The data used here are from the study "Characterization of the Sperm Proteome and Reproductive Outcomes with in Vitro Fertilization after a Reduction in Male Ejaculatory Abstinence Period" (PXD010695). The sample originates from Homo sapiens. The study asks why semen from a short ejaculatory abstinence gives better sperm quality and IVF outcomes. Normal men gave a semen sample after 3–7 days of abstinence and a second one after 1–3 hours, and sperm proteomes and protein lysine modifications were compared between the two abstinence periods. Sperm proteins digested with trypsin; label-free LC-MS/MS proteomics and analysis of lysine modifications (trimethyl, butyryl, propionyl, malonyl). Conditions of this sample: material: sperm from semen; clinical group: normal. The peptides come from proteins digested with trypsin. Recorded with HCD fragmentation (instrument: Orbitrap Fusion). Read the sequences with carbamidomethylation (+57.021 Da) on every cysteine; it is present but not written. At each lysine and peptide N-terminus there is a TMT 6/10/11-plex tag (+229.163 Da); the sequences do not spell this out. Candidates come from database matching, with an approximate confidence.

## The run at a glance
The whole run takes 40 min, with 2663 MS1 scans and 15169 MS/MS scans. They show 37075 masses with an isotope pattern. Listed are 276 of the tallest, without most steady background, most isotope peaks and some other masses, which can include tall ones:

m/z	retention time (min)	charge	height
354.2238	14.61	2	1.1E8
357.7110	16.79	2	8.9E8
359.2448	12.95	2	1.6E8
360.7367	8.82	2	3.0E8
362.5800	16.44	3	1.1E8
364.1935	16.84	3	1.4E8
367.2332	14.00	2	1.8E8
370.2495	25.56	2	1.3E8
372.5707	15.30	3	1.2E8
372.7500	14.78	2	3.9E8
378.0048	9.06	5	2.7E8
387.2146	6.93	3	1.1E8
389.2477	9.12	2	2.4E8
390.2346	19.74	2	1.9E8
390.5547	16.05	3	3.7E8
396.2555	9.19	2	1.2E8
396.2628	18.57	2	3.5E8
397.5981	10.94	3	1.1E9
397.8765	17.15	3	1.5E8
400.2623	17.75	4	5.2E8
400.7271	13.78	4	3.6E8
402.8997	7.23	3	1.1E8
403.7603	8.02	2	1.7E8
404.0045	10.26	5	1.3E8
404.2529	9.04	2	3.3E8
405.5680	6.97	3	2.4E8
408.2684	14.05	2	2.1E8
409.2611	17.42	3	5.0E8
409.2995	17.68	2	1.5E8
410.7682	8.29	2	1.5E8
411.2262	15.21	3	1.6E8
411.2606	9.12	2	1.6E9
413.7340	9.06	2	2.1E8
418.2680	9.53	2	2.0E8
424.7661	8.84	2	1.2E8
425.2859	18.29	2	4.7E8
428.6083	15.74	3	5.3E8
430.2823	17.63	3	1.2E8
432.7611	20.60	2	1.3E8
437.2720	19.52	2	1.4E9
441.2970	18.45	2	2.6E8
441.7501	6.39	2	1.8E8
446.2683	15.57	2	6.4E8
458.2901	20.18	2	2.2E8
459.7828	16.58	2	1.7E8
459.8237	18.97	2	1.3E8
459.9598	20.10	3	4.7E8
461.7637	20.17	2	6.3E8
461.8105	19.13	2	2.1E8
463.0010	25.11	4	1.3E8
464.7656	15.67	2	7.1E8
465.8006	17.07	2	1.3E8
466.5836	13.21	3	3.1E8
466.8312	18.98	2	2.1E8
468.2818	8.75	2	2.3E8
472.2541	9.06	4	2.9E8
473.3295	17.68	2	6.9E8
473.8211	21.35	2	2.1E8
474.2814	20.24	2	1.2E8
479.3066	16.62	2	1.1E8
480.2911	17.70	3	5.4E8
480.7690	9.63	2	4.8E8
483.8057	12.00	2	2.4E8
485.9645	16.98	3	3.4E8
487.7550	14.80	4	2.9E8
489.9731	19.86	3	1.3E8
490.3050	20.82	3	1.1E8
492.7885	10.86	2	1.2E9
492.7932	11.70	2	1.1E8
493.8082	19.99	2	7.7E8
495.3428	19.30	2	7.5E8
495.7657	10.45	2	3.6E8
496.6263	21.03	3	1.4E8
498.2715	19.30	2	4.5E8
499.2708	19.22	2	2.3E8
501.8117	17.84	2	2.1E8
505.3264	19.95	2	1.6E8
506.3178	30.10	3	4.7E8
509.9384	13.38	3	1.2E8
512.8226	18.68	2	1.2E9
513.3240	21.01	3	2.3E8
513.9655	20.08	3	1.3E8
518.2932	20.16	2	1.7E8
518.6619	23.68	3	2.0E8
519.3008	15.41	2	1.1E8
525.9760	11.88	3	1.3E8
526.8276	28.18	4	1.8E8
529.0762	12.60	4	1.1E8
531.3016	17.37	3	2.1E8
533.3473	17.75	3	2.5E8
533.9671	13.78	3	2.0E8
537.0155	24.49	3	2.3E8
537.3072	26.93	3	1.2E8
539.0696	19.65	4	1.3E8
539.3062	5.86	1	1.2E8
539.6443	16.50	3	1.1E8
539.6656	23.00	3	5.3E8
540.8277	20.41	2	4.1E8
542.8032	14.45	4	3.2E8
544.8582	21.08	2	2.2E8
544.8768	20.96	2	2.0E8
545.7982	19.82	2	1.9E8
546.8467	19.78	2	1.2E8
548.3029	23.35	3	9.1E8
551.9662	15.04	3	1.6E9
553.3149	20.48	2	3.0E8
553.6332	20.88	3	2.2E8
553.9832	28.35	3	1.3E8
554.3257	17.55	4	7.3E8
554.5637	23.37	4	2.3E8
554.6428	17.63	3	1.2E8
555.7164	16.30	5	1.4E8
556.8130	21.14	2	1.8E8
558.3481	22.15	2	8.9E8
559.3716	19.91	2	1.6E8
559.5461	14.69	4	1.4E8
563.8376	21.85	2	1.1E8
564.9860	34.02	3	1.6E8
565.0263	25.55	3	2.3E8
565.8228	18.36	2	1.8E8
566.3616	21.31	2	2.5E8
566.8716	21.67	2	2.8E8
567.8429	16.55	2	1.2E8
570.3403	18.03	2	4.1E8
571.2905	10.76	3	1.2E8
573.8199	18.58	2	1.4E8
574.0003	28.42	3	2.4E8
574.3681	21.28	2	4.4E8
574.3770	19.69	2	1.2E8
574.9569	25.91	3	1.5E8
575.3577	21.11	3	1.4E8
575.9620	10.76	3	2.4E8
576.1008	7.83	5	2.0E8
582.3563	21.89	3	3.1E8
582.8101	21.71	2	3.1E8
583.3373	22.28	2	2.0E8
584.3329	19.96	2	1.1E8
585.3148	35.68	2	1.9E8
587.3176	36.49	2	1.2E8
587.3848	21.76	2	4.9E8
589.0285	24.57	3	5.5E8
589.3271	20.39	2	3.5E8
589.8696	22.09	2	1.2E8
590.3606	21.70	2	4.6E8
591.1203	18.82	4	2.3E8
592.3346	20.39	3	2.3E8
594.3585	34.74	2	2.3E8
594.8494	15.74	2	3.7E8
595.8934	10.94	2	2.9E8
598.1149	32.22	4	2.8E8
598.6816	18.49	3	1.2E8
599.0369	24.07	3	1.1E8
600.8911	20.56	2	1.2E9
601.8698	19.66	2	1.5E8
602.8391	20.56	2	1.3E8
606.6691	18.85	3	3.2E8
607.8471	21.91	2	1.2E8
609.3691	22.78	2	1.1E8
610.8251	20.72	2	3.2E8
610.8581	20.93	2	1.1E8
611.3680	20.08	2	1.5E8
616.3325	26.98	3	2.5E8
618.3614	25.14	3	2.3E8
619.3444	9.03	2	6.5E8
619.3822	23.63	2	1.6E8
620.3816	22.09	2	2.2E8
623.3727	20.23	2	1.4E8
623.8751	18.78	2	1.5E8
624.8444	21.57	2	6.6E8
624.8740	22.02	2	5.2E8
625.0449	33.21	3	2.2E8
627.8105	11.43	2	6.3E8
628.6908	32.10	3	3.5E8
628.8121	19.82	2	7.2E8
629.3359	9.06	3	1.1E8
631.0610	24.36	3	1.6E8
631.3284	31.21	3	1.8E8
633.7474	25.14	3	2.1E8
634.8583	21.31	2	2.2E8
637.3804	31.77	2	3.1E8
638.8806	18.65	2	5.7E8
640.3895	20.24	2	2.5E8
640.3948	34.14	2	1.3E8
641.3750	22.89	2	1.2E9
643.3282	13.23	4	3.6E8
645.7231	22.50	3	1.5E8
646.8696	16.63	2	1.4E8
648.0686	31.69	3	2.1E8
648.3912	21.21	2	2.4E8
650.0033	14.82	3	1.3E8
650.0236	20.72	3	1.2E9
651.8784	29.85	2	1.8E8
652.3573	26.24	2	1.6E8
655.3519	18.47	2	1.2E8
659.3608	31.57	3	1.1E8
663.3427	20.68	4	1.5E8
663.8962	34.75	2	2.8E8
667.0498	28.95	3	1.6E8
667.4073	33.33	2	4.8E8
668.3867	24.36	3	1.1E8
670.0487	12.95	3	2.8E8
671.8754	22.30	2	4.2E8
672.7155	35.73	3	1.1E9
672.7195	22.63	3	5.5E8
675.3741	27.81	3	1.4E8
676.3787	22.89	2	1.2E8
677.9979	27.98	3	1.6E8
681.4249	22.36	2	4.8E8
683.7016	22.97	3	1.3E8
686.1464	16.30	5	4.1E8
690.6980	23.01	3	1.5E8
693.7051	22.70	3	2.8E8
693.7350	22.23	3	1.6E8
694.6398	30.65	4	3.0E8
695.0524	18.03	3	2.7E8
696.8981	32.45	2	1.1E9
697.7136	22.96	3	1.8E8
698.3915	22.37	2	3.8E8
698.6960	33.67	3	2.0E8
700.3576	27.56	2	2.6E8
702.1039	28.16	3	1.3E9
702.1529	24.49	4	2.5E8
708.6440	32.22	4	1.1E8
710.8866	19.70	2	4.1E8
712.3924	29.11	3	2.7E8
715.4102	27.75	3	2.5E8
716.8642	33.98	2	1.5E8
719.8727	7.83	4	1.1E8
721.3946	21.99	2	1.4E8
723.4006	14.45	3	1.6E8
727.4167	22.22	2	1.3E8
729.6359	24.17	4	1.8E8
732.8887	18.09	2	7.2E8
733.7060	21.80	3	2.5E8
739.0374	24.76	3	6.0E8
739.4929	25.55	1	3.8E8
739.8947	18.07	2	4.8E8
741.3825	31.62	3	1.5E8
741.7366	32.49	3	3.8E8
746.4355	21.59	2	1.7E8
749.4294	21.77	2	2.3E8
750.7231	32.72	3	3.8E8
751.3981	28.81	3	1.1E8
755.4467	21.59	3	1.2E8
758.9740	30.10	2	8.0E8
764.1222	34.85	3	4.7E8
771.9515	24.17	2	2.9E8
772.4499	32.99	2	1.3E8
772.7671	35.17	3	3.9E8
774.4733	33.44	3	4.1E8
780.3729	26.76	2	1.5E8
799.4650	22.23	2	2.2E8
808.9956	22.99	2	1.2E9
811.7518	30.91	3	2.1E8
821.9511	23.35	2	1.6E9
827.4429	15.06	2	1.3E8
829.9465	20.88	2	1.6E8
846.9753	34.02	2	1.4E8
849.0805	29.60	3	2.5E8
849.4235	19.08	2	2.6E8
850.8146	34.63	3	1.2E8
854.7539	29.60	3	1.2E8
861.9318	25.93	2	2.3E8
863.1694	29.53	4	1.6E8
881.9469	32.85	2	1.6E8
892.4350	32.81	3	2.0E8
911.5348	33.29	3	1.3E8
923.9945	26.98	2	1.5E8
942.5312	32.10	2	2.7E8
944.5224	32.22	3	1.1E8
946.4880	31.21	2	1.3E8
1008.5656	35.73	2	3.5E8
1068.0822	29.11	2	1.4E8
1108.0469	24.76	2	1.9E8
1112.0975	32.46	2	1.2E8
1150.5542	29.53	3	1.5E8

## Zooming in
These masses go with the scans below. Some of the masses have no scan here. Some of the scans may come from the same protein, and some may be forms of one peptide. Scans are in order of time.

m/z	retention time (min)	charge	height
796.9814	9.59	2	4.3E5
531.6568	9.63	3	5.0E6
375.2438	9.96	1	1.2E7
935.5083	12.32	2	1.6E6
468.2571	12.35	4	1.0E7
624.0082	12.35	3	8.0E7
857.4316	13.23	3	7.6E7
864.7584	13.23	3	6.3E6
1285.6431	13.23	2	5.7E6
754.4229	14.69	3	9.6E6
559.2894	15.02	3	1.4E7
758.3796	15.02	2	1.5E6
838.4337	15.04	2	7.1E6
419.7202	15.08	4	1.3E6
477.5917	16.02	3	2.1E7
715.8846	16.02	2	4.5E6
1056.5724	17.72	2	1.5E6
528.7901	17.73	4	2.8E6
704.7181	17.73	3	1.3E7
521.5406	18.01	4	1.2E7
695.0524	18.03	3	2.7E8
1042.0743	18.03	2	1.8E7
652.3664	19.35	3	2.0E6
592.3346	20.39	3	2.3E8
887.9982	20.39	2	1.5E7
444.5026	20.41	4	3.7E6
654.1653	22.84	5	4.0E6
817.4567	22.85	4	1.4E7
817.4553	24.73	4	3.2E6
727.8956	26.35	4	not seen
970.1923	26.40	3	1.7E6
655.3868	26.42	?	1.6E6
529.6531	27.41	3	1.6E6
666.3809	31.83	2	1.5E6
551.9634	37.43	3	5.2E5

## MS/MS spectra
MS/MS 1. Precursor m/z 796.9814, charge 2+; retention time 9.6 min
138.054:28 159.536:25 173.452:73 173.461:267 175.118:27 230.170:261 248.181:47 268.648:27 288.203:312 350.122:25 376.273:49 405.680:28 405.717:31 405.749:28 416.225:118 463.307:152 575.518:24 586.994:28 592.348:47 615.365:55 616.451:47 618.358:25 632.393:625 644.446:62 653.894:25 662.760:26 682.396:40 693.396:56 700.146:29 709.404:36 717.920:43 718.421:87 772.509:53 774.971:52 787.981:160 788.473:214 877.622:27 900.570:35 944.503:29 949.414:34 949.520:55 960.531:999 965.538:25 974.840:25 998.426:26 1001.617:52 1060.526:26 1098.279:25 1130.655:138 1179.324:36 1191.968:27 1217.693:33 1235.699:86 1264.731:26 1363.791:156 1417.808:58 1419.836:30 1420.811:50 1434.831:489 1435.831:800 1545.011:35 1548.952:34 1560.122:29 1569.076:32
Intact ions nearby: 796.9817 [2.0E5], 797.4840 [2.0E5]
Peak labels: 376.273: y1, 463.307: y2, 592.348: y3, 693.396: y4, 949.520: y6, 653.894: y7^2, 644.446: b2, 772.509: b3, 900.570: b4, 1001.617: b5, 1130.655: b6, 1217.693: b7, 616.451: a2, 787.981: precursor-H2O^2, 788.473: precursor-NH3^2, 230.170: intact tag
Suggested sequence: GKQQTESK 99%
From: Semenogelin-1 (SEMG1, P04279)

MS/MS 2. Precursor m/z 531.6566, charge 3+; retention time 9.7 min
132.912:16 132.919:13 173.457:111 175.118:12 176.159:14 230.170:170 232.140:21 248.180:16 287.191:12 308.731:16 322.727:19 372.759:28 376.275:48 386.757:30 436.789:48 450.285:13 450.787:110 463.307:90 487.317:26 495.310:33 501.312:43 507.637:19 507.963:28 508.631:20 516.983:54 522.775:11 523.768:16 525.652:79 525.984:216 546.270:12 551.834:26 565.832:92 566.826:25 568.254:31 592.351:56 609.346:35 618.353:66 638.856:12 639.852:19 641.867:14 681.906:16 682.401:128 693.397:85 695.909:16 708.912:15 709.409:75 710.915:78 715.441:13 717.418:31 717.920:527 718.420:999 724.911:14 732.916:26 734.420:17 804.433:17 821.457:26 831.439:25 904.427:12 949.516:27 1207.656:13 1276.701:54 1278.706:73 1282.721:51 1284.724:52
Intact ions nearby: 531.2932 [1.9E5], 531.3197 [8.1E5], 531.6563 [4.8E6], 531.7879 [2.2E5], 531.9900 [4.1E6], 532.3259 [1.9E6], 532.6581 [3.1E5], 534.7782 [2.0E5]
The same neutral mass as scan 1, at another charge and at about the same time. Recurring here: scan 1's y1, y2, y3, y4 and y6.
Peak labels: 376.275: y1, 463.307: y2, 592.351: y3, 693.397: y4, 821.457: y5, 949.516: y6, 287.191: b1, 322.727: b2^2, 386.757: b3^2, 450.787: b4^2, 501.312: b5^2, 565.832: b6^2, 609.346: b7^2, 804.433: y5-NH3, 525.652: precursor-H2O^3, 525.984: precursor-NH3^3, 230.170: intact tag
Suggested sequence: GKQQTESK 99%
From: Semenogelin-1 (SEMG1, P04279)

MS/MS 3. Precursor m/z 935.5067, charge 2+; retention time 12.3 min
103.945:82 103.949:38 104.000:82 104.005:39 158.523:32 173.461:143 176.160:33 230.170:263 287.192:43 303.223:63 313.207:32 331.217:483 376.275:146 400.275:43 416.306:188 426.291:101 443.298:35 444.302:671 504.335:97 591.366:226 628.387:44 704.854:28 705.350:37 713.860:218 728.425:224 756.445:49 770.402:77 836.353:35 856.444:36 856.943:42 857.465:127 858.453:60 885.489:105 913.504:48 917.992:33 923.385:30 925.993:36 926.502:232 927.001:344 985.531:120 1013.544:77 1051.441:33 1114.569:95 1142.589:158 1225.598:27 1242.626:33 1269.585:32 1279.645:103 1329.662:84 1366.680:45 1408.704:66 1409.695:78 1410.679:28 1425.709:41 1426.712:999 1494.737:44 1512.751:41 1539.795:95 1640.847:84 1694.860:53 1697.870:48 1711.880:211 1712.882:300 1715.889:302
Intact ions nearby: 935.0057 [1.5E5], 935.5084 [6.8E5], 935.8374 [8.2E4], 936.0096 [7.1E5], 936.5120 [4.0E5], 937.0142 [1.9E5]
Peak labels: 376.275: y1, 504.335: y2, 591.366: y3, 728.425: y4, 857.465: y5, 985.531: y6, 1114.569: y7, 1242.626: y8, 1329.662: y9, 1426.712: y10, 713.860: y10^2, 1539.795: y11, 770.402: y11^2, 331.217: b1, 444.302: b2, 628.387: b4, 756.445: b5, 885.489: b6, 1013.544: b7, 1142.589: b8, 1279.645: b9, 1366.680: b10, 1494.737: b11, 1225.598: y8-NH3, 1408.704: y10-H2O, 1409.695: y10-NH3, 704.854: y10-H2O^2, 705.350: y10-NH3^2, 426.291: b2-H2O, 303.223: a1, 416.306: a2, 926.502: precursor-H2O^2, 927.001: precursor-NH3^2, 230.170: intact tag
Suggested sequence: TIPSQEQEHSQK 99%
From: Semenogelin-1 (SEMG1, P04279)

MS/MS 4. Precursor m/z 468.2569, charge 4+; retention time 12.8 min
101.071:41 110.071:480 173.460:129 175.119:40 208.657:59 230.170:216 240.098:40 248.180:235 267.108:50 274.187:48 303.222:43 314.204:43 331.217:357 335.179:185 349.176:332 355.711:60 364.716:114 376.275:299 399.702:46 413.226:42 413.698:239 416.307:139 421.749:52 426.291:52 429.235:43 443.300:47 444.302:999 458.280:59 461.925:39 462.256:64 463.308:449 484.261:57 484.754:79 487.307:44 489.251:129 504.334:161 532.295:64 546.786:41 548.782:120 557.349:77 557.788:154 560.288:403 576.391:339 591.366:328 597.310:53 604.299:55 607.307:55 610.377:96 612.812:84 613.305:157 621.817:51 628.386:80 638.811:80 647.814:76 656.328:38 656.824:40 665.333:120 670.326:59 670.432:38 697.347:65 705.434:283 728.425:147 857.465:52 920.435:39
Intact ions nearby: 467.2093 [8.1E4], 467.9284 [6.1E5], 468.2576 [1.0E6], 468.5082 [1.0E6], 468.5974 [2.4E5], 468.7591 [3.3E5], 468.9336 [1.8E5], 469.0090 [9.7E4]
The same neutral mass as scan 3, in a different charge state. Recurring here: scan 3's b1, b2, b4, y1, y2, y3, y4 and y5.
Peak labels: 376.275: y1, 504.334: y2, 591.366: y3, 728.425: y4, 364.716: y4^2, 857.465: y5, 429.235: y5^2, 557.788: y7^2, 621.817: y8^2, 665.333: y9^2, 331.217: b1, 444.302: b2, 628.386: b4, 487.307: y2-NH3, 355.711: y4-H2O^2, 484.261: y6-H2O^2, 484.754: y6-NH3^2, 548.782: y7-H2O^2, 612.812: y8-H2O^2, 613.305: y8-NH3^2, 656.328: y9-H2O^2, 656.824: y9-NH3^2, 426.291: b2-H2O, 610.377: b4-H2O, 303.222: a1, 416.307: a2, 267.108: EH internal, 101.071: imm(Q), 110.071: imm(H), 230.170: intact tag
Suggested sequence: TIPSQEQEHSQK 99%
From: Semenogelin-1 (SEMG1, P04279)

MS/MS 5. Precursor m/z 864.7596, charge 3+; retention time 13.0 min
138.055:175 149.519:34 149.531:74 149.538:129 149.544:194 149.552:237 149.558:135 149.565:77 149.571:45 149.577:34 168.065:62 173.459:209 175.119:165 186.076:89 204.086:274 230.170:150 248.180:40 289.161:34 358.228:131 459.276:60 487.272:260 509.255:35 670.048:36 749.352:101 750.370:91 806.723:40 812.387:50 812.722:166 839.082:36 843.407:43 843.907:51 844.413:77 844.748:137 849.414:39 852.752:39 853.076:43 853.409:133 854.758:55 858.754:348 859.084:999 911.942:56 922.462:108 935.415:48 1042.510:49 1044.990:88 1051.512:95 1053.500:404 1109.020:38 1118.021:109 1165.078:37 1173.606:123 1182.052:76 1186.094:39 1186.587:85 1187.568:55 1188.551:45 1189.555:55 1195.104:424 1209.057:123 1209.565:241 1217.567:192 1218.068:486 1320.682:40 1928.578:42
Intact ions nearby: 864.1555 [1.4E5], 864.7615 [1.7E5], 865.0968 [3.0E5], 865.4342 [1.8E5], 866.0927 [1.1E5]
Peak labels: 175.119: y1, 289.161: y2, 749.352: y7, 935.415: y9, 843.407: y14^2, 911.942: y15^2, 1053.500: y17^2, 1118.021: y18^2, 358.228: b1, 487.272: b2, 922.462: b12^2, 1209.565: b18^2, 1044.990: y17-NH3^2, 1109.020: y18-H2O^2, 849.414: b11-NH3^2, 459.276: a2, 858.754: precursor-H2O^3, 859.084: precursor-NH3^3, 230.170: intact tag, 843.907: y14^2 M+1, 844.413: y14^2 M+2
Suggested sequence: QEPWHGENAKGESGQSTNR, carrying a sodium ion in place of a proton (+21.982 Da) at an undetermined site 40%
From: Semenogelin-1 (SEMG1, P04279), if the peptide is right

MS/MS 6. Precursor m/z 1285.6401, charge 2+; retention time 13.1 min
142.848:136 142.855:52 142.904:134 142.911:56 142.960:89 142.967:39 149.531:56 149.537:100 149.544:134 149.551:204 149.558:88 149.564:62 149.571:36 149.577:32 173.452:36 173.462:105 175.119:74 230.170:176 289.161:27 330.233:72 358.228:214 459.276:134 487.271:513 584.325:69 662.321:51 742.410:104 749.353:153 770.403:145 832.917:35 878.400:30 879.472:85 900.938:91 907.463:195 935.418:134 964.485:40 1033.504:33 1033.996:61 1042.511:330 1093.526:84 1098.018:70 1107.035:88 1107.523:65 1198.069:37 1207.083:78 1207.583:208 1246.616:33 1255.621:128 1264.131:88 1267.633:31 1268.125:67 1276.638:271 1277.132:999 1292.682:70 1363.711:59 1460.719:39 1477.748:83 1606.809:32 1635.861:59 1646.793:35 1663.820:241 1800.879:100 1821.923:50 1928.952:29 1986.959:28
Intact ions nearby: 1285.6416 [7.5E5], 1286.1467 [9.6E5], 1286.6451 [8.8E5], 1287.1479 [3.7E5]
Peak labels: 175.119: y1, 289.161: y2, 662.321: y6, 749.353: y7, 878.400: y8, 935.418: y9, 1292.682: y10, 1363.711: y11, 1477.748: y12, 1606.809: y13, 1663.820: y14, 1800.879: y15, 900.938: y15^2, 1986.959: y16, 1042.511: y17^2, 1107.035: y18^2, 358.228: b1, 487.271: b2, 584.325: b3, 770.403: b4, 907.463: b5, 964.485: b6, 1093.526: b7, 1635.861: b10, 1821.923: b12, 1460.719: y12-NH3, 1646.793: y14-NH3, 1033.504: y17-H2O^2, 1033.996: y17-NH3^2, 1098.018: y18-H2O^2, 330.233: a1, 459.276: a2, 742.410: a4, 879.472: a5, 1276.638: precursor-H2O^2, 1277.132: precursor-NH3^2, 230.170: intact tag
Suggested sequence: QEPWHGENAKGESGQSTNR 99%
From: Semenogelin-1 (SEMG1, P04279)

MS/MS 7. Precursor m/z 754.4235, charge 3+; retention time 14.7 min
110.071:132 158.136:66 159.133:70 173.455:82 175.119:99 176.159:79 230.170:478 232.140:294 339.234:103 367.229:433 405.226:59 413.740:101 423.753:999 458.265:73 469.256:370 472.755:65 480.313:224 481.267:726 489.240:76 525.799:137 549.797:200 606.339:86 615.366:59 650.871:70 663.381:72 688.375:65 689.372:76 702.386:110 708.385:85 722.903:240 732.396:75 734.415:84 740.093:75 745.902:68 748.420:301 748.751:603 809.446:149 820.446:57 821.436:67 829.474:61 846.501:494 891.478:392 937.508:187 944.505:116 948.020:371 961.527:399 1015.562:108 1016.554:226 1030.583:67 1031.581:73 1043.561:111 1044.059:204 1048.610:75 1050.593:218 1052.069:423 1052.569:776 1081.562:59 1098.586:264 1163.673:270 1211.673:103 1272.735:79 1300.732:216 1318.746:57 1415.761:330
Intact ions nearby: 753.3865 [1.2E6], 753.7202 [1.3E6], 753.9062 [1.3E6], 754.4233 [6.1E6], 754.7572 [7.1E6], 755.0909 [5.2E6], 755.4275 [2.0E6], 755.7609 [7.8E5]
Peak labels: 175.119: y1, 232.140: y2, 489.240: y4, 846.501: y5, 423.753: y5^2, 961.527: y6, 481.267: y6^2, 1098.586: y7, 549.797: y7^2, 1211.673: y8, 606.339: y8^2, 891.478: y14^2, 948.020: y15^2, 367.229: b1, 480.313: b2, 809.446: b6, 405.226: b6^2, 937.508: b7, 469.256: b7^2, 1050.593: b8, 525.799: b8^2, 1163.673: b9, 1300.732: b10, 650.871: b10^2, 1415.761: b11, 708.385: b11^2, 1015.562: b14^2, 829.474: y5-NH3, 944.505: y6-NH3, 472.755: y6-NH3^2, 1081.562: y7-NH3, 663.381: b5-H2O, 339.234: a1, 1272.735: a10, 748.420: precursor-H2O^3, 748.751: precursor-NH3^3, 615.366: KQE internal, 110.071: imm(H), 230.170: intact tag
Suggested sequence: HLGGSQQLLHN(+0.98)KQEGR 99%
From: Semenogelin-1 (SEMG1, P04279)

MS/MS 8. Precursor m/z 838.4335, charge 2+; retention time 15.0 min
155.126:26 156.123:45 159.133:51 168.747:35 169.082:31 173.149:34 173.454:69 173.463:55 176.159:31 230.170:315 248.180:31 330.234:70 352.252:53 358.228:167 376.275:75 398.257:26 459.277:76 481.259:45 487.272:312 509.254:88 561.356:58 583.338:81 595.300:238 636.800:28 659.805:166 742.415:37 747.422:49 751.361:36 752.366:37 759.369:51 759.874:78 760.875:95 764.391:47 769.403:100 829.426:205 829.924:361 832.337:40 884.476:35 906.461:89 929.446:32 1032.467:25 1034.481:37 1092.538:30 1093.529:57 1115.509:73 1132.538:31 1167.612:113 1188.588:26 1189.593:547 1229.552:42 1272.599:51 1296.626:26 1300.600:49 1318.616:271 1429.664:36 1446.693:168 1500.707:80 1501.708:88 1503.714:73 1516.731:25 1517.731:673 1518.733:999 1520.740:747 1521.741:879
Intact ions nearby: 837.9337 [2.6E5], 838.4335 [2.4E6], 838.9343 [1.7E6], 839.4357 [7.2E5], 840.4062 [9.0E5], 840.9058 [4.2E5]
Against scan 6, the neutral mass is about 894.41 Da lighter. Recurring here: scan 6's b1 and b2. Moved by the same mass, divided by the ion's charge: that scan's y14 to 769.403 (y5 here), y15 to 906.461 (y6 here), y16 to 1092.538 (y7 here), y17^2 to 595.300 (y8^2 here).
Peak labels: 376.275: y1, 561.356: y3, 769.403: y5, 906.461: y6, 1092.538: y7, 1189.593: y8, 595.300: y8^2, 358.228: b1, 487.272: b2, 1115.509: b7, 1229.552: b8, 1300.600: b9, 330.234: a1, 459.277: a2, 1272.599: a9, 829.426: precursor-H2O^2, 829.924: precursor-NH3^2, 230.170: intact tag
Suggested sequence: QEPWHGENAK plus a sodium ion in place of a proton (+21.982 Da), site not determined 90%
From: Semenogelin-1 (SEMG1, P04279)

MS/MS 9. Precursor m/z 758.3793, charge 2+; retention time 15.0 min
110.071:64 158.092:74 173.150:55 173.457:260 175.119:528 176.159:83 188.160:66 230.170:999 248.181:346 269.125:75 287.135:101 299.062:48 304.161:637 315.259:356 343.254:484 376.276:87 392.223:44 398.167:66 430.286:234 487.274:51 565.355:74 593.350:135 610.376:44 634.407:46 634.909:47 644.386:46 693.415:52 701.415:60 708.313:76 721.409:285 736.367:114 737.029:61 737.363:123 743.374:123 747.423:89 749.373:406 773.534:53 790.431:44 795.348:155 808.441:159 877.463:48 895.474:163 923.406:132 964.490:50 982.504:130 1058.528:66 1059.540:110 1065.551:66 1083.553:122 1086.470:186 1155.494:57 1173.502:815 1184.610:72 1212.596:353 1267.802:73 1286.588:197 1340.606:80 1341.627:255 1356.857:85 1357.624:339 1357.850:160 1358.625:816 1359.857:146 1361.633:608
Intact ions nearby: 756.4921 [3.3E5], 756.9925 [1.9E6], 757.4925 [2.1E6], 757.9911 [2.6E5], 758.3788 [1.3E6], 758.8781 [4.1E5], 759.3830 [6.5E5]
Peak labels: 175.119: y1, 304.161: y2, 708.313: y6, 795.348: y7, 923.406: y8, 1086.470: y9, 1173.502: y10, 343.254: b1, 430.286: b2, 593.350: b3, 721.409: b4, 808.441: b5, 895.474: b6, 982.504: b7, 1083.553: b8, 1212.596: b9, 1341.627: b10, 158.092: y1-NH3, 287.135: y2-NH3, 1155.494: y10-H2O, 790.431: b5-H2O, 877.463: b6-H2O, 964.490: b7-H2O, 1065.551: b8-H2O, 315.259: a1, 565.355: a3, 693.415: a4, 749.373: precursor-H2O^2, 230.170: intact tag
Suggested sequence: ISYQSSSTEER 99%
From: Semenogelin-1 (SEMG1, P04279) (or a close relative)

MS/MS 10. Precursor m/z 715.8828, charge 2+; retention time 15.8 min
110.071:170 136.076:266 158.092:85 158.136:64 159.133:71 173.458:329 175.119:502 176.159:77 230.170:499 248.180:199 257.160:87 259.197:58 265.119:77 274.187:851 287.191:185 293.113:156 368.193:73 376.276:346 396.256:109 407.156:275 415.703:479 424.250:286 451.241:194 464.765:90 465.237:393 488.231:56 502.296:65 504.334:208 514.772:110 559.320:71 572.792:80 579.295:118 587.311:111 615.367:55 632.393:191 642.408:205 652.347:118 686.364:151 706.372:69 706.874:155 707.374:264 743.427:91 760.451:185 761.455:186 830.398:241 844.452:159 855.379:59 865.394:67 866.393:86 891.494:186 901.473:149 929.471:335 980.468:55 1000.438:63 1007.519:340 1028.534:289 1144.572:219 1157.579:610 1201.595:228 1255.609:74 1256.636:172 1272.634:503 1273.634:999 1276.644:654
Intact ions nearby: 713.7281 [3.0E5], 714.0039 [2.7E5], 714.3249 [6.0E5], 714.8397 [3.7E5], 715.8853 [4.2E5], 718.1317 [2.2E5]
Peak labels: 175.119: y1, 274.187: y2, 502.296: y4, 844.452: y7, 1007.519: y8, 1144.572: y9, 572.792: y9^2, 287.191: b1, 424.250: b2, 587.311: b3, 830.398: b5, 415.703: b5^2, 929.471: b6, 465.237: b6^2, 1028.534: b7, 514.772: b7^2, 1157.579: b8, 579.295: b8^2, 1256.636: b9, 158.092: y1-NH3, 257.160: y2-NH3, 259.197: a1, 396.256: a2, 559.320: a3, 901.473: a6, 706.874: precursor-H2O^2, 707.374: precursor-NH3^2, 407.156: YQN(+0.98) internal, 110.071: imm(H), 136.076: imm(Y), 230.170: intact tag
Suggested sequence: GHYQN(+0.98)VVEVR 90%; else GHYQ(+0.98)NVVEVR 10%
Positional isomers that this scan does not fully resolve.
From: Semenogelin-1 (SEMG1, P04279)

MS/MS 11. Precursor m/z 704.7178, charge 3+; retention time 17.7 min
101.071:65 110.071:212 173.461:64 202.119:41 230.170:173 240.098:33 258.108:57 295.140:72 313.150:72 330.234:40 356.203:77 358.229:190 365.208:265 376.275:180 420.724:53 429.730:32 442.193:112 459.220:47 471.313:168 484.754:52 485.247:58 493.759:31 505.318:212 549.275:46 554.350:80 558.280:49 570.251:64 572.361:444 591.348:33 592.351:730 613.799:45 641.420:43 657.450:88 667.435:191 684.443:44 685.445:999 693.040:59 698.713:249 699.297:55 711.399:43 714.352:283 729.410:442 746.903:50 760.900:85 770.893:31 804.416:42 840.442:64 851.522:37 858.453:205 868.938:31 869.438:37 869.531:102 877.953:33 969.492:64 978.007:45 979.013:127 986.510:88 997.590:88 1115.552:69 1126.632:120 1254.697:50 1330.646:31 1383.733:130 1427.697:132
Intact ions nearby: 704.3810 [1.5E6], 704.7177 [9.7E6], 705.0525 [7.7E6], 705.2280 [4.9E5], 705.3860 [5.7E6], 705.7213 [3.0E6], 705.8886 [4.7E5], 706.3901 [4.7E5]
Peak labels: 376.275: y1, 505.318: y2, 592.351: y3, 729.410: y4, 365.208: y4^2, 858.453: y5, 429.730: y5^2, 986.510: y6, 493.759: y6^2, 1115.552: y7, 558.280: y7^2, 1330.646: y9, 1427.697: y10, 714.352: y10^2, 770.893: y11^2, 877.953: y13^2, 358.229: b1, 471.313: b2, 572.361: b3, 685.445: b4, 869.531: b6, 997.590: b7, 1126.632: b8, 1254.697: b9, 1383.733: b10, 760.900: b11^2, 804.416: b12^2, 868.938: b13^2, 711.399: y4-H2O, 356.203: y4-H2O^2, 840.442: y5-H2O, 420.724: y5-H2O^2, 969.492: y6-NH3, 484.754: y6-H2O^2, 485.247: y6-NH3^2, 549.275: y7-H2O^2, 613.799: y8-NH3^2, 554.350: b3-H2O, 667.435: b4-H2O, 851.522: b6-H2O, 330.234: a1, 657.450: a4, 698.713: precursor-H2O^3, 240.098: QE-H2O internal, 258.108: QE internal, 295.140: PSQ-H2O internal, 313.150: PSQ internal, 442.193: PSQE internal, 570.251: PSQEQ internal, 699.297: PSQEQE internal, 101.071: imm(Q), 110.071: imm(H), 230.170: intact tag, 869.438: b13^2 M+1
Suggested sequence: QITIPSQEQEHSQ(+0.98)K 99%
From: Semenogelin-1 (SEMG1, P04279)

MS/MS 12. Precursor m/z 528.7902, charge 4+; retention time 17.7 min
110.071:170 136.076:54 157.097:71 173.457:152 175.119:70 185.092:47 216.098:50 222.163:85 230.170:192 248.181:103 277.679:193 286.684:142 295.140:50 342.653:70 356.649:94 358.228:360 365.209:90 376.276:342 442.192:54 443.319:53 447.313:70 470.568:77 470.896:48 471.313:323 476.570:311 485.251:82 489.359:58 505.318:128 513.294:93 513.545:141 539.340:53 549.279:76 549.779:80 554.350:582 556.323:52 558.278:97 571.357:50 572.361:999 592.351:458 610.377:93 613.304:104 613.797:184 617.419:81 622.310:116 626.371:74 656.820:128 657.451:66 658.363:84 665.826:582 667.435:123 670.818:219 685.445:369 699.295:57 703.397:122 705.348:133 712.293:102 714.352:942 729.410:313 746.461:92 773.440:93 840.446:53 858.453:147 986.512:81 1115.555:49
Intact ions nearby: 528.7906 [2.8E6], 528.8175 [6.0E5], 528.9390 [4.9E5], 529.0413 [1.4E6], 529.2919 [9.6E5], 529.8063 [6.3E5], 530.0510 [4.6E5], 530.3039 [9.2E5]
The same neutral mass as scan 11, in a different charge state and at about the same time. Shared peaks include scan 11's y3, y4, y4^2, y5, y6, y7, y7^2 and y10^2.
Peak labels: 376.276: y1, 505.318: y2, 592.351: y3, 729.410: y4, 365.209: y4^2, 858.453: y5, 986.512: y6, 1115.555: y7, 558.278: y7^2, 622.310: y8^2, 665.826: y9^2, 714.352: y10^2, 476.570: y10^3, 358.228: b1, 471.313: b2, 572.361: b3, 685.445: b4, 840.446: y5-H2O, 485.251: y6-NH3^2, 549.279: y7-H2O^2, 613.304: y8-H2O^2, 613.797: y8-NH3^2, 656.820: y9-H2O^2, 705.348: y10-H2O^2, 554.350: b3-H2O, 667.435: b4-H2O, 443.319: a2, 657.451: a4, 157.097: PS-CO internal, 185.092: PS internal, 216.098: SQ internal, 442.192: PSQE internal, 699.295: PSQEQE internal, 110.071: imm(H), 230.170: intact tag, 549.779: y7-H2O^2 M+1
Suggested sequence: QITIPSQEQEHSQ(+0.98)K 99%
From: Semenogelin-1 (SEMG1, P04279)

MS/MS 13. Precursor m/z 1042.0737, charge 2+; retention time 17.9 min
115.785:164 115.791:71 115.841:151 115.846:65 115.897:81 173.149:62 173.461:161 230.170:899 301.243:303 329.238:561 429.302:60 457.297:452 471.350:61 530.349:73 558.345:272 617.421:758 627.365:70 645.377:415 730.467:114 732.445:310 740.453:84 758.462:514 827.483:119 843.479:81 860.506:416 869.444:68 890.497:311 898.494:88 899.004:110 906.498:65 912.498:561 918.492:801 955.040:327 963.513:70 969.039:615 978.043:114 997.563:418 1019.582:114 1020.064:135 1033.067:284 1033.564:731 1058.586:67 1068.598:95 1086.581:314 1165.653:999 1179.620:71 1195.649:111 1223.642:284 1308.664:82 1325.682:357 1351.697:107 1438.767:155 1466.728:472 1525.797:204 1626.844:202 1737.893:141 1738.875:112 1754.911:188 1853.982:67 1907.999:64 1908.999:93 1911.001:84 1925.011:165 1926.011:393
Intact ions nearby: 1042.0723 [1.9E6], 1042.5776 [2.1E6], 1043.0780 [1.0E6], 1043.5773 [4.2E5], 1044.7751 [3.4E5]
Peak labels: 617.421: y3, 732.445: y4, 860.506: y5, 997.563: y6, 1068.598: y7, 1165.653: y8, 1325.682: y9, 1438.767: y10, 1525.797: y11, 1626.844: y12, 1754.911: y13, 329.238: b1, 457.297: b2, 558.345: b3, 645.377: b4, 758.462: b5, 918.492: b6, 1086.581: b8, 1223.642: b9, 1351.697: b10, 1466.728: b11, 912.498: b12^2, 969.039: b13^2, 843.479: y5-NH3, 1308.664: y9-NH3, 1737.893: y13-NH3, 869.444: y13-NH3^2, 627.365: b4-H2O, 740.453: b5-H2O, 301.243: a1, 429.302: a2, 530.349: a3, 730.467: a5, 890.497: a6, 1058.586: a8, 1195.649: a9, 1033.067: precursor-H2O^2, 1033.564: precursor-NH3^2, 471.350: KL internal, 906.498: PAHQDK internal, 230.170: intact tag
Suggested sequence: VQTSLCPAHQDKLQ 99%
From: Semenogelin-1 (SEMG1, P04279)

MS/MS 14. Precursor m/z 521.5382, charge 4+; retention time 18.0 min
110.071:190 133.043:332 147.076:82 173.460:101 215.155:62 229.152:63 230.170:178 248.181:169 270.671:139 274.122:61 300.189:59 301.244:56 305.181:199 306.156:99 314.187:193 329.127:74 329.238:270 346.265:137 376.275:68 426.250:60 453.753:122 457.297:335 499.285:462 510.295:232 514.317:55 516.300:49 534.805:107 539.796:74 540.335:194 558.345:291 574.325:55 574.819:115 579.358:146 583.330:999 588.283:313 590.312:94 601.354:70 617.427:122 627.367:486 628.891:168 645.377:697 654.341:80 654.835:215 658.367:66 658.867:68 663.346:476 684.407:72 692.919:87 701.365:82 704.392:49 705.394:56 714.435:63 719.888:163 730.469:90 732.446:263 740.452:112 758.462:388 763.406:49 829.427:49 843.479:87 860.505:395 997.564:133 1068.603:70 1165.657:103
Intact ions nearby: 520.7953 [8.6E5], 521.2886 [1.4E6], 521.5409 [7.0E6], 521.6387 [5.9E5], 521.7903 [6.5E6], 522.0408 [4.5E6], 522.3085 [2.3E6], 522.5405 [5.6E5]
Same neutral mass as scan 13, at another charge and at about the same time. Recurring here: scan 13's b3, b4, b5, y4, y5, y6, y7 and y8.
Peak labels: 147.076: y1, 732.446: y4, 860.505: y5, 997.564: y6, 499.285: y6^2, 1068.603: y7, 534.805: y7^2, 1165.657: y8, 583.330: y8^2, 663.346: y9^2, 719.888: y10^2, 763.406: y11^2, 329.238: b1, 457.297: b2, 558.345: b3, 645.377: b4, 758.462: b5, 714.435: y4-H2O, 843.479: y5-NH3, 574.325: y8-H2O^2, 574.819: y8-NH3^2, 654.341: y9-H2O^2, 654.835: y9-NH3^2, 540.335: b3-H2O, 627.367: b4-H2O, 740.452: b5-H2O, 301.244: a1, 730.469: a5, 274.122: LC internal, 306.156: PAH internal, 329.127: CPA internal, 601.354: QDK internal, 110.071: imm(H), 133.043: imm(C(cam)), 230.170: intact tag
Suggested sequence: VQTSLCPAHQDKLQ 99%
From: Semenogelin-1 (SEMG1, P04279)

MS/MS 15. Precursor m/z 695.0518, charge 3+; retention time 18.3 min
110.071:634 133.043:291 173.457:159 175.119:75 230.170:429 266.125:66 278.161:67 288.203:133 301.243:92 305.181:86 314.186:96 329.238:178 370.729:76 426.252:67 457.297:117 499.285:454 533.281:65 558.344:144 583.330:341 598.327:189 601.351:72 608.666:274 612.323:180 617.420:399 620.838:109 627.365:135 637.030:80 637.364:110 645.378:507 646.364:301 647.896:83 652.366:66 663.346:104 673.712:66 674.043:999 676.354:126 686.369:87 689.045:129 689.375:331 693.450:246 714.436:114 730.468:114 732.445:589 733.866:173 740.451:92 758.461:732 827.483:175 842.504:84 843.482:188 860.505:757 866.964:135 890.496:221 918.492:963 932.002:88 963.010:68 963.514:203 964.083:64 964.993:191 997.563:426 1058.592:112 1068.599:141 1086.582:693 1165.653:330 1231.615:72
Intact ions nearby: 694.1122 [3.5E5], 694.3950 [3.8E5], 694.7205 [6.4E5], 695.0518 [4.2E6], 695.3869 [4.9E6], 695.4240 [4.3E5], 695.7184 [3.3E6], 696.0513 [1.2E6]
Same neutral mass as scan 13, in a different charge state and at about the same time. Recurring here: scan 13's b6, b8, y3, y4, y5, y6, y7 and y8.
Peak labels: 617.420: y3, 732.445: y4, 860.505: y5, 997.563: y6, 499.285: y6^2, 1068.599: y7, 1165.653: y8, 583.330: y8^2, 663.346: y9^2, 329.238: b1, 457.297: b2, 558.344: b3, 645.378: b4, 758.461: b5, 918.492: b6, 1086.582: b8, 612.323: b9^2, 676.354: b10^2, 733.866: b11^2, 714.436: y4-H2O, 843.482: y5-NH3, 627.365: b4-H2O, 740.451: b5-H2O, 301.243: a1, 730.468: a5, 890.496: a6, 1058.592: a8, 689.045: precursor-H2O^3, 689.375: precursor-NH3^3, 266.125: HQ internal, 601.351: QDK internal, 110.071: imm(H), 133.043: imm(C(cam)), 230.170: intact tag
Suggested sequence: VQTSLCPAHQDKLQ 99%
From: Semenogelin-1 (SEMG1, P04279)

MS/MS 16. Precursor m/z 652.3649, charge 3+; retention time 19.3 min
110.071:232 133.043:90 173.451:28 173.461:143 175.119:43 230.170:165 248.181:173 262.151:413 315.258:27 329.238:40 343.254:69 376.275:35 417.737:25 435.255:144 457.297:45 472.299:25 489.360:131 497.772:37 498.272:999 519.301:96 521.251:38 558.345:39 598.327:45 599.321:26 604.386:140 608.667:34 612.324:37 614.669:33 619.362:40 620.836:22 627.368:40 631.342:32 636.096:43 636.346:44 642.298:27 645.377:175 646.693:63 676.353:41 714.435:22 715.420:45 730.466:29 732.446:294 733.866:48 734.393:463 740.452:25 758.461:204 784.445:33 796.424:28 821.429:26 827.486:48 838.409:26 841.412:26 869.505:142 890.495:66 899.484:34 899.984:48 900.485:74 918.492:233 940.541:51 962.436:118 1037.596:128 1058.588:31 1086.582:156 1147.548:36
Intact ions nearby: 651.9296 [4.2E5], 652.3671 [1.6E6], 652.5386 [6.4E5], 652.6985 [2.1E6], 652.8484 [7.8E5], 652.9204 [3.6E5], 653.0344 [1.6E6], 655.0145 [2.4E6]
Relative to scan 14, the neutral mass is about 128.05 Da lighter. The peaks in common include scan 14's b1, b2, b3, b4 and b5. Shifted by that mass, divided by the ion's charge: that scan's y4 to 604.386 (y3 here), y5 to 732.446 (y4 here), y6 to 869.505 (y5 here), y6^2 to 435.255 (y5^2 here), y7 to 940.541 (y6 here).
Peak labels: 489.360: y2, 604.386: y3, 732.446: y4, 869.505: y5, 435.255: y5^2, 940.541: y6, 1037.596: y7, 519.301: y7^2, 599.321: y8^2, 329.238: b1, 457.297: b2, 558.345: b3, 645.377: b4, 758.461: b5, 918.492: b6, 1086.582: b8, 612.324: b9^2, 676.353: b10^2, 733.866: b11^2, 714.435: y4-H2O, 715.420: y4-NH3, 627.368: b4-H2O, 740.452: b5-H2O, 900.485: b6-H2O, 730.466: a5, 890.495: a6, 1058.588: a8, 646.693: precursor-NH3^3, 110.071: imm(H), 133.043: imm(C(cam)), 230.170: intact tag
Suggested sequence: VQTSLCPAHQDKL 99%
From: Semenogelin-1 (SEMG1, P04279)

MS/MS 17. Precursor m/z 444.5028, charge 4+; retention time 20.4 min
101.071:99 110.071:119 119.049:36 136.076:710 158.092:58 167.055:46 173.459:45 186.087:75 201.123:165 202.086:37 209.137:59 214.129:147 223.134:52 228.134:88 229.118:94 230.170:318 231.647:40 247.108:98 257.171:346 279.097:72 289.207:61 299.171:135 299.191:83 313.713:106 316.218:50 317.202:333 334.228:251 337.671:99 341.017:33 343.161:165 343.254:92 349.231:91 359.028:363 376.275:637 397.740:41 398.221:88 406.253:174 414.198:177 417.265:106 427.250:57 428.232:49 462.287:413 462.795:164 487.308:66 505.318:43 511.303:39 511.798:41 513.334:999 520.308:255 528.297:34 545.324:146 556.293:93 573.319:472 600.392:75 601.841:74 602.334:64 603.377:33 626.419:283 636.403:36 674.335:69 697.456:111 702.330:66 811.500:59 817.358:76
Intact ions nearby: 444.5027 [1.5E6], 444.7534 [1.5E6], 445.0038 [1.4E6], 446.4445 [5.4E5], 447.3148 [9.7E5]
Peak labels: 376.275: y1, 513.334: y2, 257.171: y2^2, 626.419: y3, 313.713: y3^2, 697.456: y4, 349.231: y4^2, 811.500: y5, 406.253: y5^2, 462.795: y6^2, 520.308: y7^2, 601.841: y8^2, 317.202: b1, 573.319: b3, 397.740: y5-NH3^2, 511.303: y7-H2O^2, 511.798: y7-NH3^2, 427.250: b2-H2O, 428.232: b2-NH3, 556.293: b3-NH3, 289.207: a1, 417.265: a2, 545.324: a3, 158.092: NA-CO internal, 186.087: NA internal, 201.123: DL-CO internal, 228.134: LN internal, 229.118: DL internal, 279.097: YD internal, 299.171: LNA internal, 343.161: DLN internal, 414.198: DLNA internal, 101.071: imm(Q), 110.071: imm(H), 136.076: imm(Y), 230.170: intact tag
Suggested sequence: SQQYDLNALHK 99%
From: Semenogelin-1 (SEMG1, P04279) (or a close relative)

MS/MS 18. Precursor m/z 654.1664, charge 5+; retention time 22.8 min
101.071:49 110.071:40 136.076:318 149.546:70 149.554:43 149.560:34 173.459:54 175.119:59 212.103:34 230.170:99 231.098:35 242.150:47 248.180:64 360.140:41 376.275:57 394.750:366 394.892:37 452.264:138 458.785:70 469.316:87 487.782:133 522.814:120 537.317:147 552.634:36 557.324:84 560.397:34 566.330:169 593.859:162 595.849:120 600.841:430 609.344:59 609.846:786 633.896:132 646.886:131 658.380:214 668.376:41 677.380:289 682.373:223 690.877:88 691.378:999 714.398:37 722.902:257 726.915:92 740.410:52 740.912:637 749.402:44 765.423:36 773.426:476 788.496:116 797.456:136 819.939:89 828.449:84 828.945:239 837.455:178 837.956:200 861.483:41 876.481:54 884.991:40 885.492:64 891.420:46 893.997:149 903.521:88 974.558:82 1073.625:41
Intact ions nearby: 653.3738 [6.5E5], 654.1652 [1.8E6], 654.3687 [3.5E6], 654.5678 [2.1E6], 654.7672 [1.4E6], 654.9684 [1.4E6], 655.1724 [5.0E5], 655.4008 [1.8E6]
Peak labels: 175.119: y1, 788.496: y4, 394.750: y4^2, 903.521: y5, 452.264: y5^2, 974.558: y6, 487.782: y6^2, 1073.625: y7, 537.317: y7^2, 593.859: y8^2, 658.380: y9^2, 722.902: y10^2, 773.426: y11^2, 837.455: y12^2, 893.997: y13^2, 458.785: b5^2, 522.814: b6^2, 566.330: b7^2, 609.846: b8^2, 691.378: b9^2, 740.912: b10^2, 797.456: b11^2, 861.483: b12^2, 828.449: y12-H2O^2, 828.945: y12-NH3^2, 884.991: y13-H2O^2, 557.324: b7-H2O^2, 600.841: b8-H2O^2, 682.373: b9-H2O^2, 231.098: TE internal, 242.150: LQ internal, 360.140: TEE internal, 101.071: imm(Q), 136.076: imm(Y), 230.170: intact tag, 837.956: y12^2 M+1, 885.492: y13-H2O^2 M+1
Suggested sequence: KQGGSQSSYVLQTEELVAN(+0.98)KQQR 99%
From: Semenogelin-1 (SEMG1, P04279)

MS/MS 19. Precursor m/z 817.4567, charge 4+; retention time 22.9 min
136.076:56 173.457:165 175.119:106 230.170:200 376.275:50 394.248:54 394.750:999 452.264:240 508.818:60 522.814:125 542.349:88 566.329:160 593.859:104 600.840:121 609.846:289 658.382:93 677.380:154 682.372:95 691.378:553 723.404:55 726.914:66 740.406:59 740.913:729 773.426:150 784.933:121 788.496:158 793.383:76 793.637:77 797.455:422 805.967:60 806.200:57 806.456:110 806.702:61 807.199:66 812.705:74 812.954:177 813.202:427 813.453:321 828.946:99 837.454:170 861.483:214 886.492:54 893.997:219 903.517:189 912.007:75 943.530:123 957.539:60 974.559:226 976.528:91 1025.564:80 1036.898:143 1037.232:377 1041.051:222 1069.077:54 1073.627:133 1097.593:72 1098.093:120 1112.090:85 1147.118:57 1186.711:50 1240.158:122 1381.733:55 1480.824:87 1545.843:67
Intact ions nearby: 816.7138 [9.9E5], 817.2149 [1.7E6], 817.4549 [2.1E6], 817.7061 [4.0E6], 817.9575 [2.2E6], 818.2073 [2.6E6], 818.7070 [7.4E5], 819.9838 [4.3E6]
The same neutral mass as scan 18, in a different charge state and at about the same time. The peaks in common include scan 18's y5^2, y6, y7, y8^2, y9^2, y11^2, y12^2 and y13^2.
Peak labels: 175.119: y1, 788.496: y4, 394.750: y4^2, 903.517: y5, 452.264: y5^2, 974.559: y6, 1073.627: y7, 1186.711: y8, 593.859: y8^2, 658.382: y9^2, 1545.843: y11, 773.426: y11^2, 837.454: y12^2, 893.997: y13^2, 943.530: y14^2, 1112.090: y17^2, 522.814: b6^2, 566.329: b7^2, 609.846: b8^2, 691.378: b9^2, 1480.824: b10, 740.913: b10^2, 797.455: b11^2, 861.483: b12^2, 912.007: b13^2, 976.528: b14^2, 1041.051: b15^2, 1097.593: b16^2, 1147.118: b17^2, 1240.158: b19^2, 886.492: y5-NH3, 957.539: y6-NH3, 828.946: y12-NH3^2, 600.840: b8-H2O^2, 682.372: b9-H2O^2, 812.954: precursor-H2O^4, 813.202: precursor-NH3^4, 136.076: imm(Y), 230.170: intact tag, 813.453: precursor-NH3^4 M+1, 1098.093: b16^2 M+1
Suggested sequence: KQGGSQSSYVLQTEELVAN(+0.98)KQQR 99%
From: Semenogelin-1 (SEMG1, P04279)

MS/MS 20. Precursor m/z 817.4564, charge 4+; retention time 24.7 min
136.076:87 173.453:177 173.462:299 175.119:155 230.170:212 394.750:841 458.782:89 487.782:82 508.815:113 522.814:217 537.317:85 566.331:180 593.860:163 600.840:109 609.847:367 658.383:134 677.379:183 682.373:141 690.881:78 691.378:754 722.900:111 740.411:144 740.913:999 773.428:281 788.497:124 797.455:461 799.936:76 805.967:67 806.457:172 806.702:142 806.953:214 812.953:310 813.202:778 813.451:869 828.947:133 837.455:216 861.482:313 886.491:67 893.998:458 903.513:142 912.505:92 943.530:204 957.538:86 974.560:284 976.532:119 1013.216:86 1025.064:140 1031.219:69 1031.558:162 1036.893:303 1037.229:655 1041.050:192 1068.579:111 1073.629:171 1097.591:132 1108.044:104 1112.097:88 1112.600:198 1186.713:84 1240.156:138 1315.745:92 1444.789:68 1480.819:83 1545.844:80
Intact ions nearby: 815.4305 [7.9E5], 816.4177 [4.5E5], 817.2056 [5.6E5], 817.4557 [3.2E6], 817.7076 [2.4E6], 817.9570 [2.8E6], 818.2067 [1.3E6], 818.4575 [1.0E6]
Same neutral mass as scan 18, at another charge, but 2 min later. The peaks in common include that scan's y7, y7^2, y8^2, y9^2, y10^2, y11^2, y12^2 and y13^2.
Peak labels: 175.119: y1, 788.497: y4, 394.750: y4^2, 974.560: y6, 487.782: y6^2, 1073.629: y7, 537.317: y7^2, 1186.713: y8, 593.860: y8^2, 1315.745: y9, 658.383: y9^2, 1444.789: y10, 722.900: y10^2, 1545.844: y11, 773.428: y11^2, 837.455: y12^2, 893.998: y13^2, 943.530: y14^2, 1025.064: y15^2, 1068.579: y16^2, 1112.097: y17^2, 458.782: b5^2, 522.814: b6^2, 566.331: b7^2, 609.847: b8^2, 691.378: b9^2, 1480.819: b10, 740.913: b10^2, 797.455: b11^2, 861.482: b12^2, 976.532: b14^2, 1041.050: b15^2, 1097.591: b16^2, 1240.156: b19^2, 1031.558: b22^3, 886.491: y5-NH3, 957.538: y6-NH3, 828.947: y12-NH3^2, 600.840: b8-H2O^2, 682.373: b9-H2O^2, 812.953: precursor-H2O^4, 813.202: precursor-NH3^4, 136.076: imm(Y), 230.170: intact tag, 813.451: precursor-NH3^4 M+1, 1112.600: y17^2 M+1
Suggested sequence: KQGGSQSSYVLQTEELVAN(+0.98)KQQR 99%
From: Semenogelin-1 (SEMG1, P04279)

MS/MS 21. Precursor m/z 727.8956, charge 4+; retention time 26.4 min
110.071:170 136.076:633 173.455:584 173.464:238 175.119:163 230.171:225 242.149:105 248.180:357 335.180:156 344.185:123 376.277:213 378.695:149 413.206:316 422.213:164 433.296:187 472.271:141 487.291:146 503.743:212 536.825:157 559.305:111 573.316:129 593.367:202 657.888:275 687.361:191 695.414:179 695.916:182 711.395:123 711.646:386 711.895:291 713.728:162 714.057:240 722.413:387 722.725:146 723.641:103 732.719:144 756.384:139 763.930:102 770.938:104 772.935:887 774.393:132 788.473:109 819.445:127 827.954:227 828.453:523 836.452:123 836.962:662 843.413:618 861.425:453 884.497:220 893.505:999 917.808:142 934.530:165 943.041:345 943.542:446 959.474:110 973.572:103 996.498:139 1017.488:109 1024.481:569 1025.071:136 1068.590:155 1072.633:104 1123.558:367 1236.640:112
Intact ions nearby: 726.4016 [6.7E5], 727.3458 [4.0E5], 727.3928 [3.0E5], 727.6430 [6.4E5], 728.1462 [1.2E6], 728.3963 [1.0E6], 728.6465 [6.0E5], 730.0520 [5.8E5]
Peak labels: 175.119: y1, 973.572: y6, 487.291: y6^2, 1072.633: y7, 536.825: y7^2, 593.367: y8^2, 657.888: y9^2, 722.413: y10^2, 772.935: y11^2, 836.962: y12^2, 893.505: y13^2, 943.041: y14^2, 472.271: b3, 559.305: b4, 687.361: b5, 774.393: b6, 861.425: b7, 1024.481: b8, 1123.558: b9, 1236.640: b10, 763.930: y11-H2O^2, 827.954: y12-H2O^2, 828.453: y12-NH3^2, 884.497: y13-H2O^2, 934.530: y14-NH3^2, 756.384: b6-H2O, 843.413: b7-H2O, 996.498: a8, 723.641: precursor-NH3^4, 242.149: LQ internal, 136.076: imm(Y), 230.171: intact tag, 943.542: y14^2 M+1
Suggested sequence: QGGSQSSYVLQTEELVANKQQR 99%
From: Semenogelin-1 (SEMG1, P04279)

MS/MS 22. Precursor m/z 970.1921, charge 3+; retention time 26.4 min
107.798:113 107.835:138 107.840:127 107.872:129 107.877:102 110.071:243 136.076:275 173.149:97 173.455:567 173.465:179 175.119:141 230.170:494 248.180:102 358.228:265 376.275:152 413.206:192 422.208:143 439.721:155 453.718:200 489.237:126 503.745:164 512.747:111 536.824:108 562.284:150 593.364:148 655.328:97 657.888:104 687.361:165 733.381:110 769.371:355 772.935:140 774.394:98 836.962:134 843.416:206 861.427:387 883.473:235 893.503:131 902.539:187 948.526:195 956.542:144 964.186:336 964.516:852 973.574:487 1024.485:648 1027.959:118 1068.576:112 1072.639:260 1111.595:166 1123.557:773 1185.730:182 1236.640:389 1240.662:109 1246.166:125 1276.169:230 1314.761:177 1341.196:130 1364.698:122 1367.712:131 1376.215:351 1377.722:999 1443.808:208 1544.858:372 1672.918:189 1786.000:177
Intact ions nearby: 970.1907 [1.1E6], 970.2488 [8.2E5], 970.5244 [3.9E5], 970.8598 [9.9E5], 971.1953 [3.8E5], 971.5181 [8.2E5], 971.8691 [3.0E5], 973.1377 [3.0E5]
The same neutral mass as scan 21, in a different charge state and at about the same time. Shared peaks include that scan's y6, y7, y7^2, y8^2, y9^2, y11^2, y12^2 and y13^2.
Peak labels: 175.119: y1, 902.539: y5, 973.574: y6, 1072.639: y7, 536.824: y7^2, 1185.730: y8, 593.364: y8^2, 1314.761: y9, 657.888: y9^2, 1443.808: y10, 1544.858: y11, 772.935: y11^2, 1672.918: y12, 836.962: y12^2, 1786.000: y13, 893.503: y13^2, 1111.595: y17^2, 1276.169: y21^2, 358.228: b1, 687.361: b5, 774.394: b6, 861.427: b7, 1024.485: b8, 1123.557: b9, 1236.640: b10, 1364.698: b11, 1367.712: b21^2, 956.542: y6-NH3, 843.416: b7-H2O, 964.186: precursor-H2O^3, 964.516: precursor-NH3^3, 136.076: imm(Y), 230.170: intact tag
Suggested sequence: QGGSQSSYVLQTEELVANKQQR 99%
From: Semenogelin-1 (SEMG1, P04279)

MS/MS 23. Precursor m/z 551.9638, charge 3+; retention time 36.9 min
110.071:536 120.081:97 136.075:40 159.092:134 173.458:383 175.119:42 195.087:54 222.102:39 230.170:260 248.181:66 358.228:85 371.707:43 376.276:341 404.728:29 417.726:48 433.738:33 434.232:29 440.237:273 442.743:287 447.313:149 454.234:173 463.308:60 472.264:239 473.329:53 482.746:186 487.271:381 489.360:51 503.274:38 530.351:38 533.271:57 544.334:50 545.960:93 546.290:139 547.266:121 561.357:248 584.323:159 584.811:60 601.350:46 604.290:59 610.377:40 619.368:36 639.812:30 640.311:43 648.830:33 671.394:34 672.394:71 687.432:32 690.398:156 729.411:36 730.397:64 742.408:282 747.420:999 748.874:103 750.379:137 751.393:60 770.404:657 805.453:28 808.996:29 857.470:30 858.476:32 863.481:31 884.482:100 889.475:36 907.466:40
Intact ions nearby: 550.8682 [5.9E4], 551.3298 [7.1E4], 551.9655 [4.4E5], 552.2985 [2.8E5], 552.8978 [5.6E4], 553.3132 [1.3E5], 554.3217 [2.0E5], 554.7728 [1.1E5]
Against scan 8, the neutral mass is about 21.98 Da lighter. Shared peaks include that scan's b1, b2, y1 and y3. Moved by the same mass: scan 8's y5 to 747.420, y6 to 884.482.
Peak labels: 376.276: y1, 447.313: y2, 561.357: y3, 690.398: y4, 747.420: y5, 884.482: y6, 442.743: y6^2, 648.830: y9^2, 358.228: b1, 487.271: b2, 584.323: b3, 770.404: b4, 907.466: b5, 454.234: b5^2, 482.746: b6^2, 547.266: b7^2, 604.290: b8^2, 639.812: b9^2, 544.334: y3-NH3, 672.394: y4-H2O, 729.411: y5-H2O, 730.397: y5-NH3, 433.738: y6-H2O^2, 434.232: y6-NH3^2, 640.311: y9-NH3^2, 742.408: a4, 545.960: precursor-H2O^3, 546.290: precursor-NH3^3, 195.087: HG internal, 110.071: imm(H), 159.092: imm(W), 230.170: intact tag
Suggested sequence: QEPWHGENAK 99%
From: Semenogelin-1 (SEMG1, P04279)

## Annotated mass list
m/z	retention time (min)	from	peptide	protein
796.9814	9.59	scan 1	GKQQTESK	SEMG1
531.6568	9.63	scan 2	GKQQTESK	SEMG1
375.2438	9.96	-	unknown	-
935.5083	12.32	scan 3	TIPSQEQEHSQK	SEMG1
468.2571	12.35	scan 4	TIPSQEQEHSQK	SEMG1
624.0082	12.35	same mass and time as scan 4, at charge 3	TIPSQEQEHSQK	SEMG1
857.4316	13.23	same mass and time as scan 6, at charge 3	QEPWHGENAKGESGQSTNR	SEMG1
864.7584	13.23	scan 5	QEPWHGENAKGESGQSTNR with a sodium ion in place of a proton (+21.982 Da) (unlocalised) (only a guess)	SEMG1, if the peptide is right
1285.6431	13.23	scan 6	QEPWHGENAKGESGQSTNR	SEMG1
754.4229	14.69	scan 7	HLGGSQQLLHN(+0.98)KQEGR	SEMG1
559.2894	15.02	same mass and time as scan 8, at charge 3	QEPWHGENAK + a sodium ion in place of a proton (+21.982 Da) (site open)	SEMG1
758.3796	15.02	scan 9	ISYQSSSTEER	SEMG1 (or a close relative)
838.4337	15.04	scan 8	QEPWHGENAK with a sodium ion in place of a proton (+21.982 Da) (unlocalised)	SEMG1
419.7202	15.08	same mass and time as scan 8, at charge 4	QEPWHGENAK and a sodium ion in place of a proton (+21.982 Da), position not fixed by the fragments	SEMG1
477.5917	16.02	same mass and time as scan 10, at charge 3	GHYQN(+0.98)VVEVR (site uncertain)	SEMG1
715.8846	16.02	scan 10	GHYQN(+0.98)VVEVR (site uncertain)	SEMG1
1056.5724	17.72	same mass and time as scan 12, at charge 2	QITIPSQEQEHSQ(+0.98)K	SEMG1
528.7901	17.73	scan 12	QITIPSQEQEHSQ(+0.98)K	SEMG1
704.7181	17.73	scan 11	QITIPSQEQEHSQ(+0.98)K	SEMG1
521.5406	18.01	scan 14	VQTSLCPAHQDKLQ	SEMG1
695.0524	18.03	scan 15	VQTSLCPAHQDKLQ	SEMG1
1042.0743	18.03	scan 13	VQTSLCPAHQDKLQ	SEMG1
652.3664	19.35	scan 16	VQTSLCPAHQDKL	SEMG1
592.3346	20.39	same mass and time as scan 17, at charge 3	SQQYDLNALHK	SEMG1 (or a close relative)
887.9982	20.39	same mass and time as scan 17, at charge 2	SQQYDLNALHK	SEMG1 (or a close relative)
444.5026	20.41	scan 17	SQQYDLNALHK	SEMG1 (or a close relative)
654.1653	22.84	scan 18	KQGGSQSSYVLQTEELVAN(+0.98)KQQR	SEMG1
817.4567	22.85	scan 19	KQGGSQSSYVLQTEELVAN(+0.98)KQQR	SEMG1
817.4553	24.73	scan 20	KQGGSQSSYVLQTEELVAN(+0.98)KQQR	SEMG1
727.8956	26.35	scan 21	QGGSQSSYVLQTEELVANKQQR	SEMG1
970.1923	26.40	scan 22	QGGSQSSYVLQTEELVANKQQR	SEMG1
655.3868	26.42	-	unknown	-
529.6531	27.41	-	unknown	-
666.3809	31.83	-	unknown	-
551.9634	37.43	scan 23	QEPWHGENAK	SEMG1

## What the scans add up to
- Scans 1, 2, 3, 4, 6, 7, 8, 9, 10, 11, 12, 13, 14, 15, 16, 17, 18, 19, 20, 21, 22 and 23: 13 peptides of Semenogelin-1 (SEMG1, P04279). These scans cover residues 53-60, 82-92, 99-114, 186-208, 218-227, 234-247, 286-296, 329-342 and 395-413 of its 462 residues. 2 of the peptides could also come from a close relative. Scan 5 may belong here too.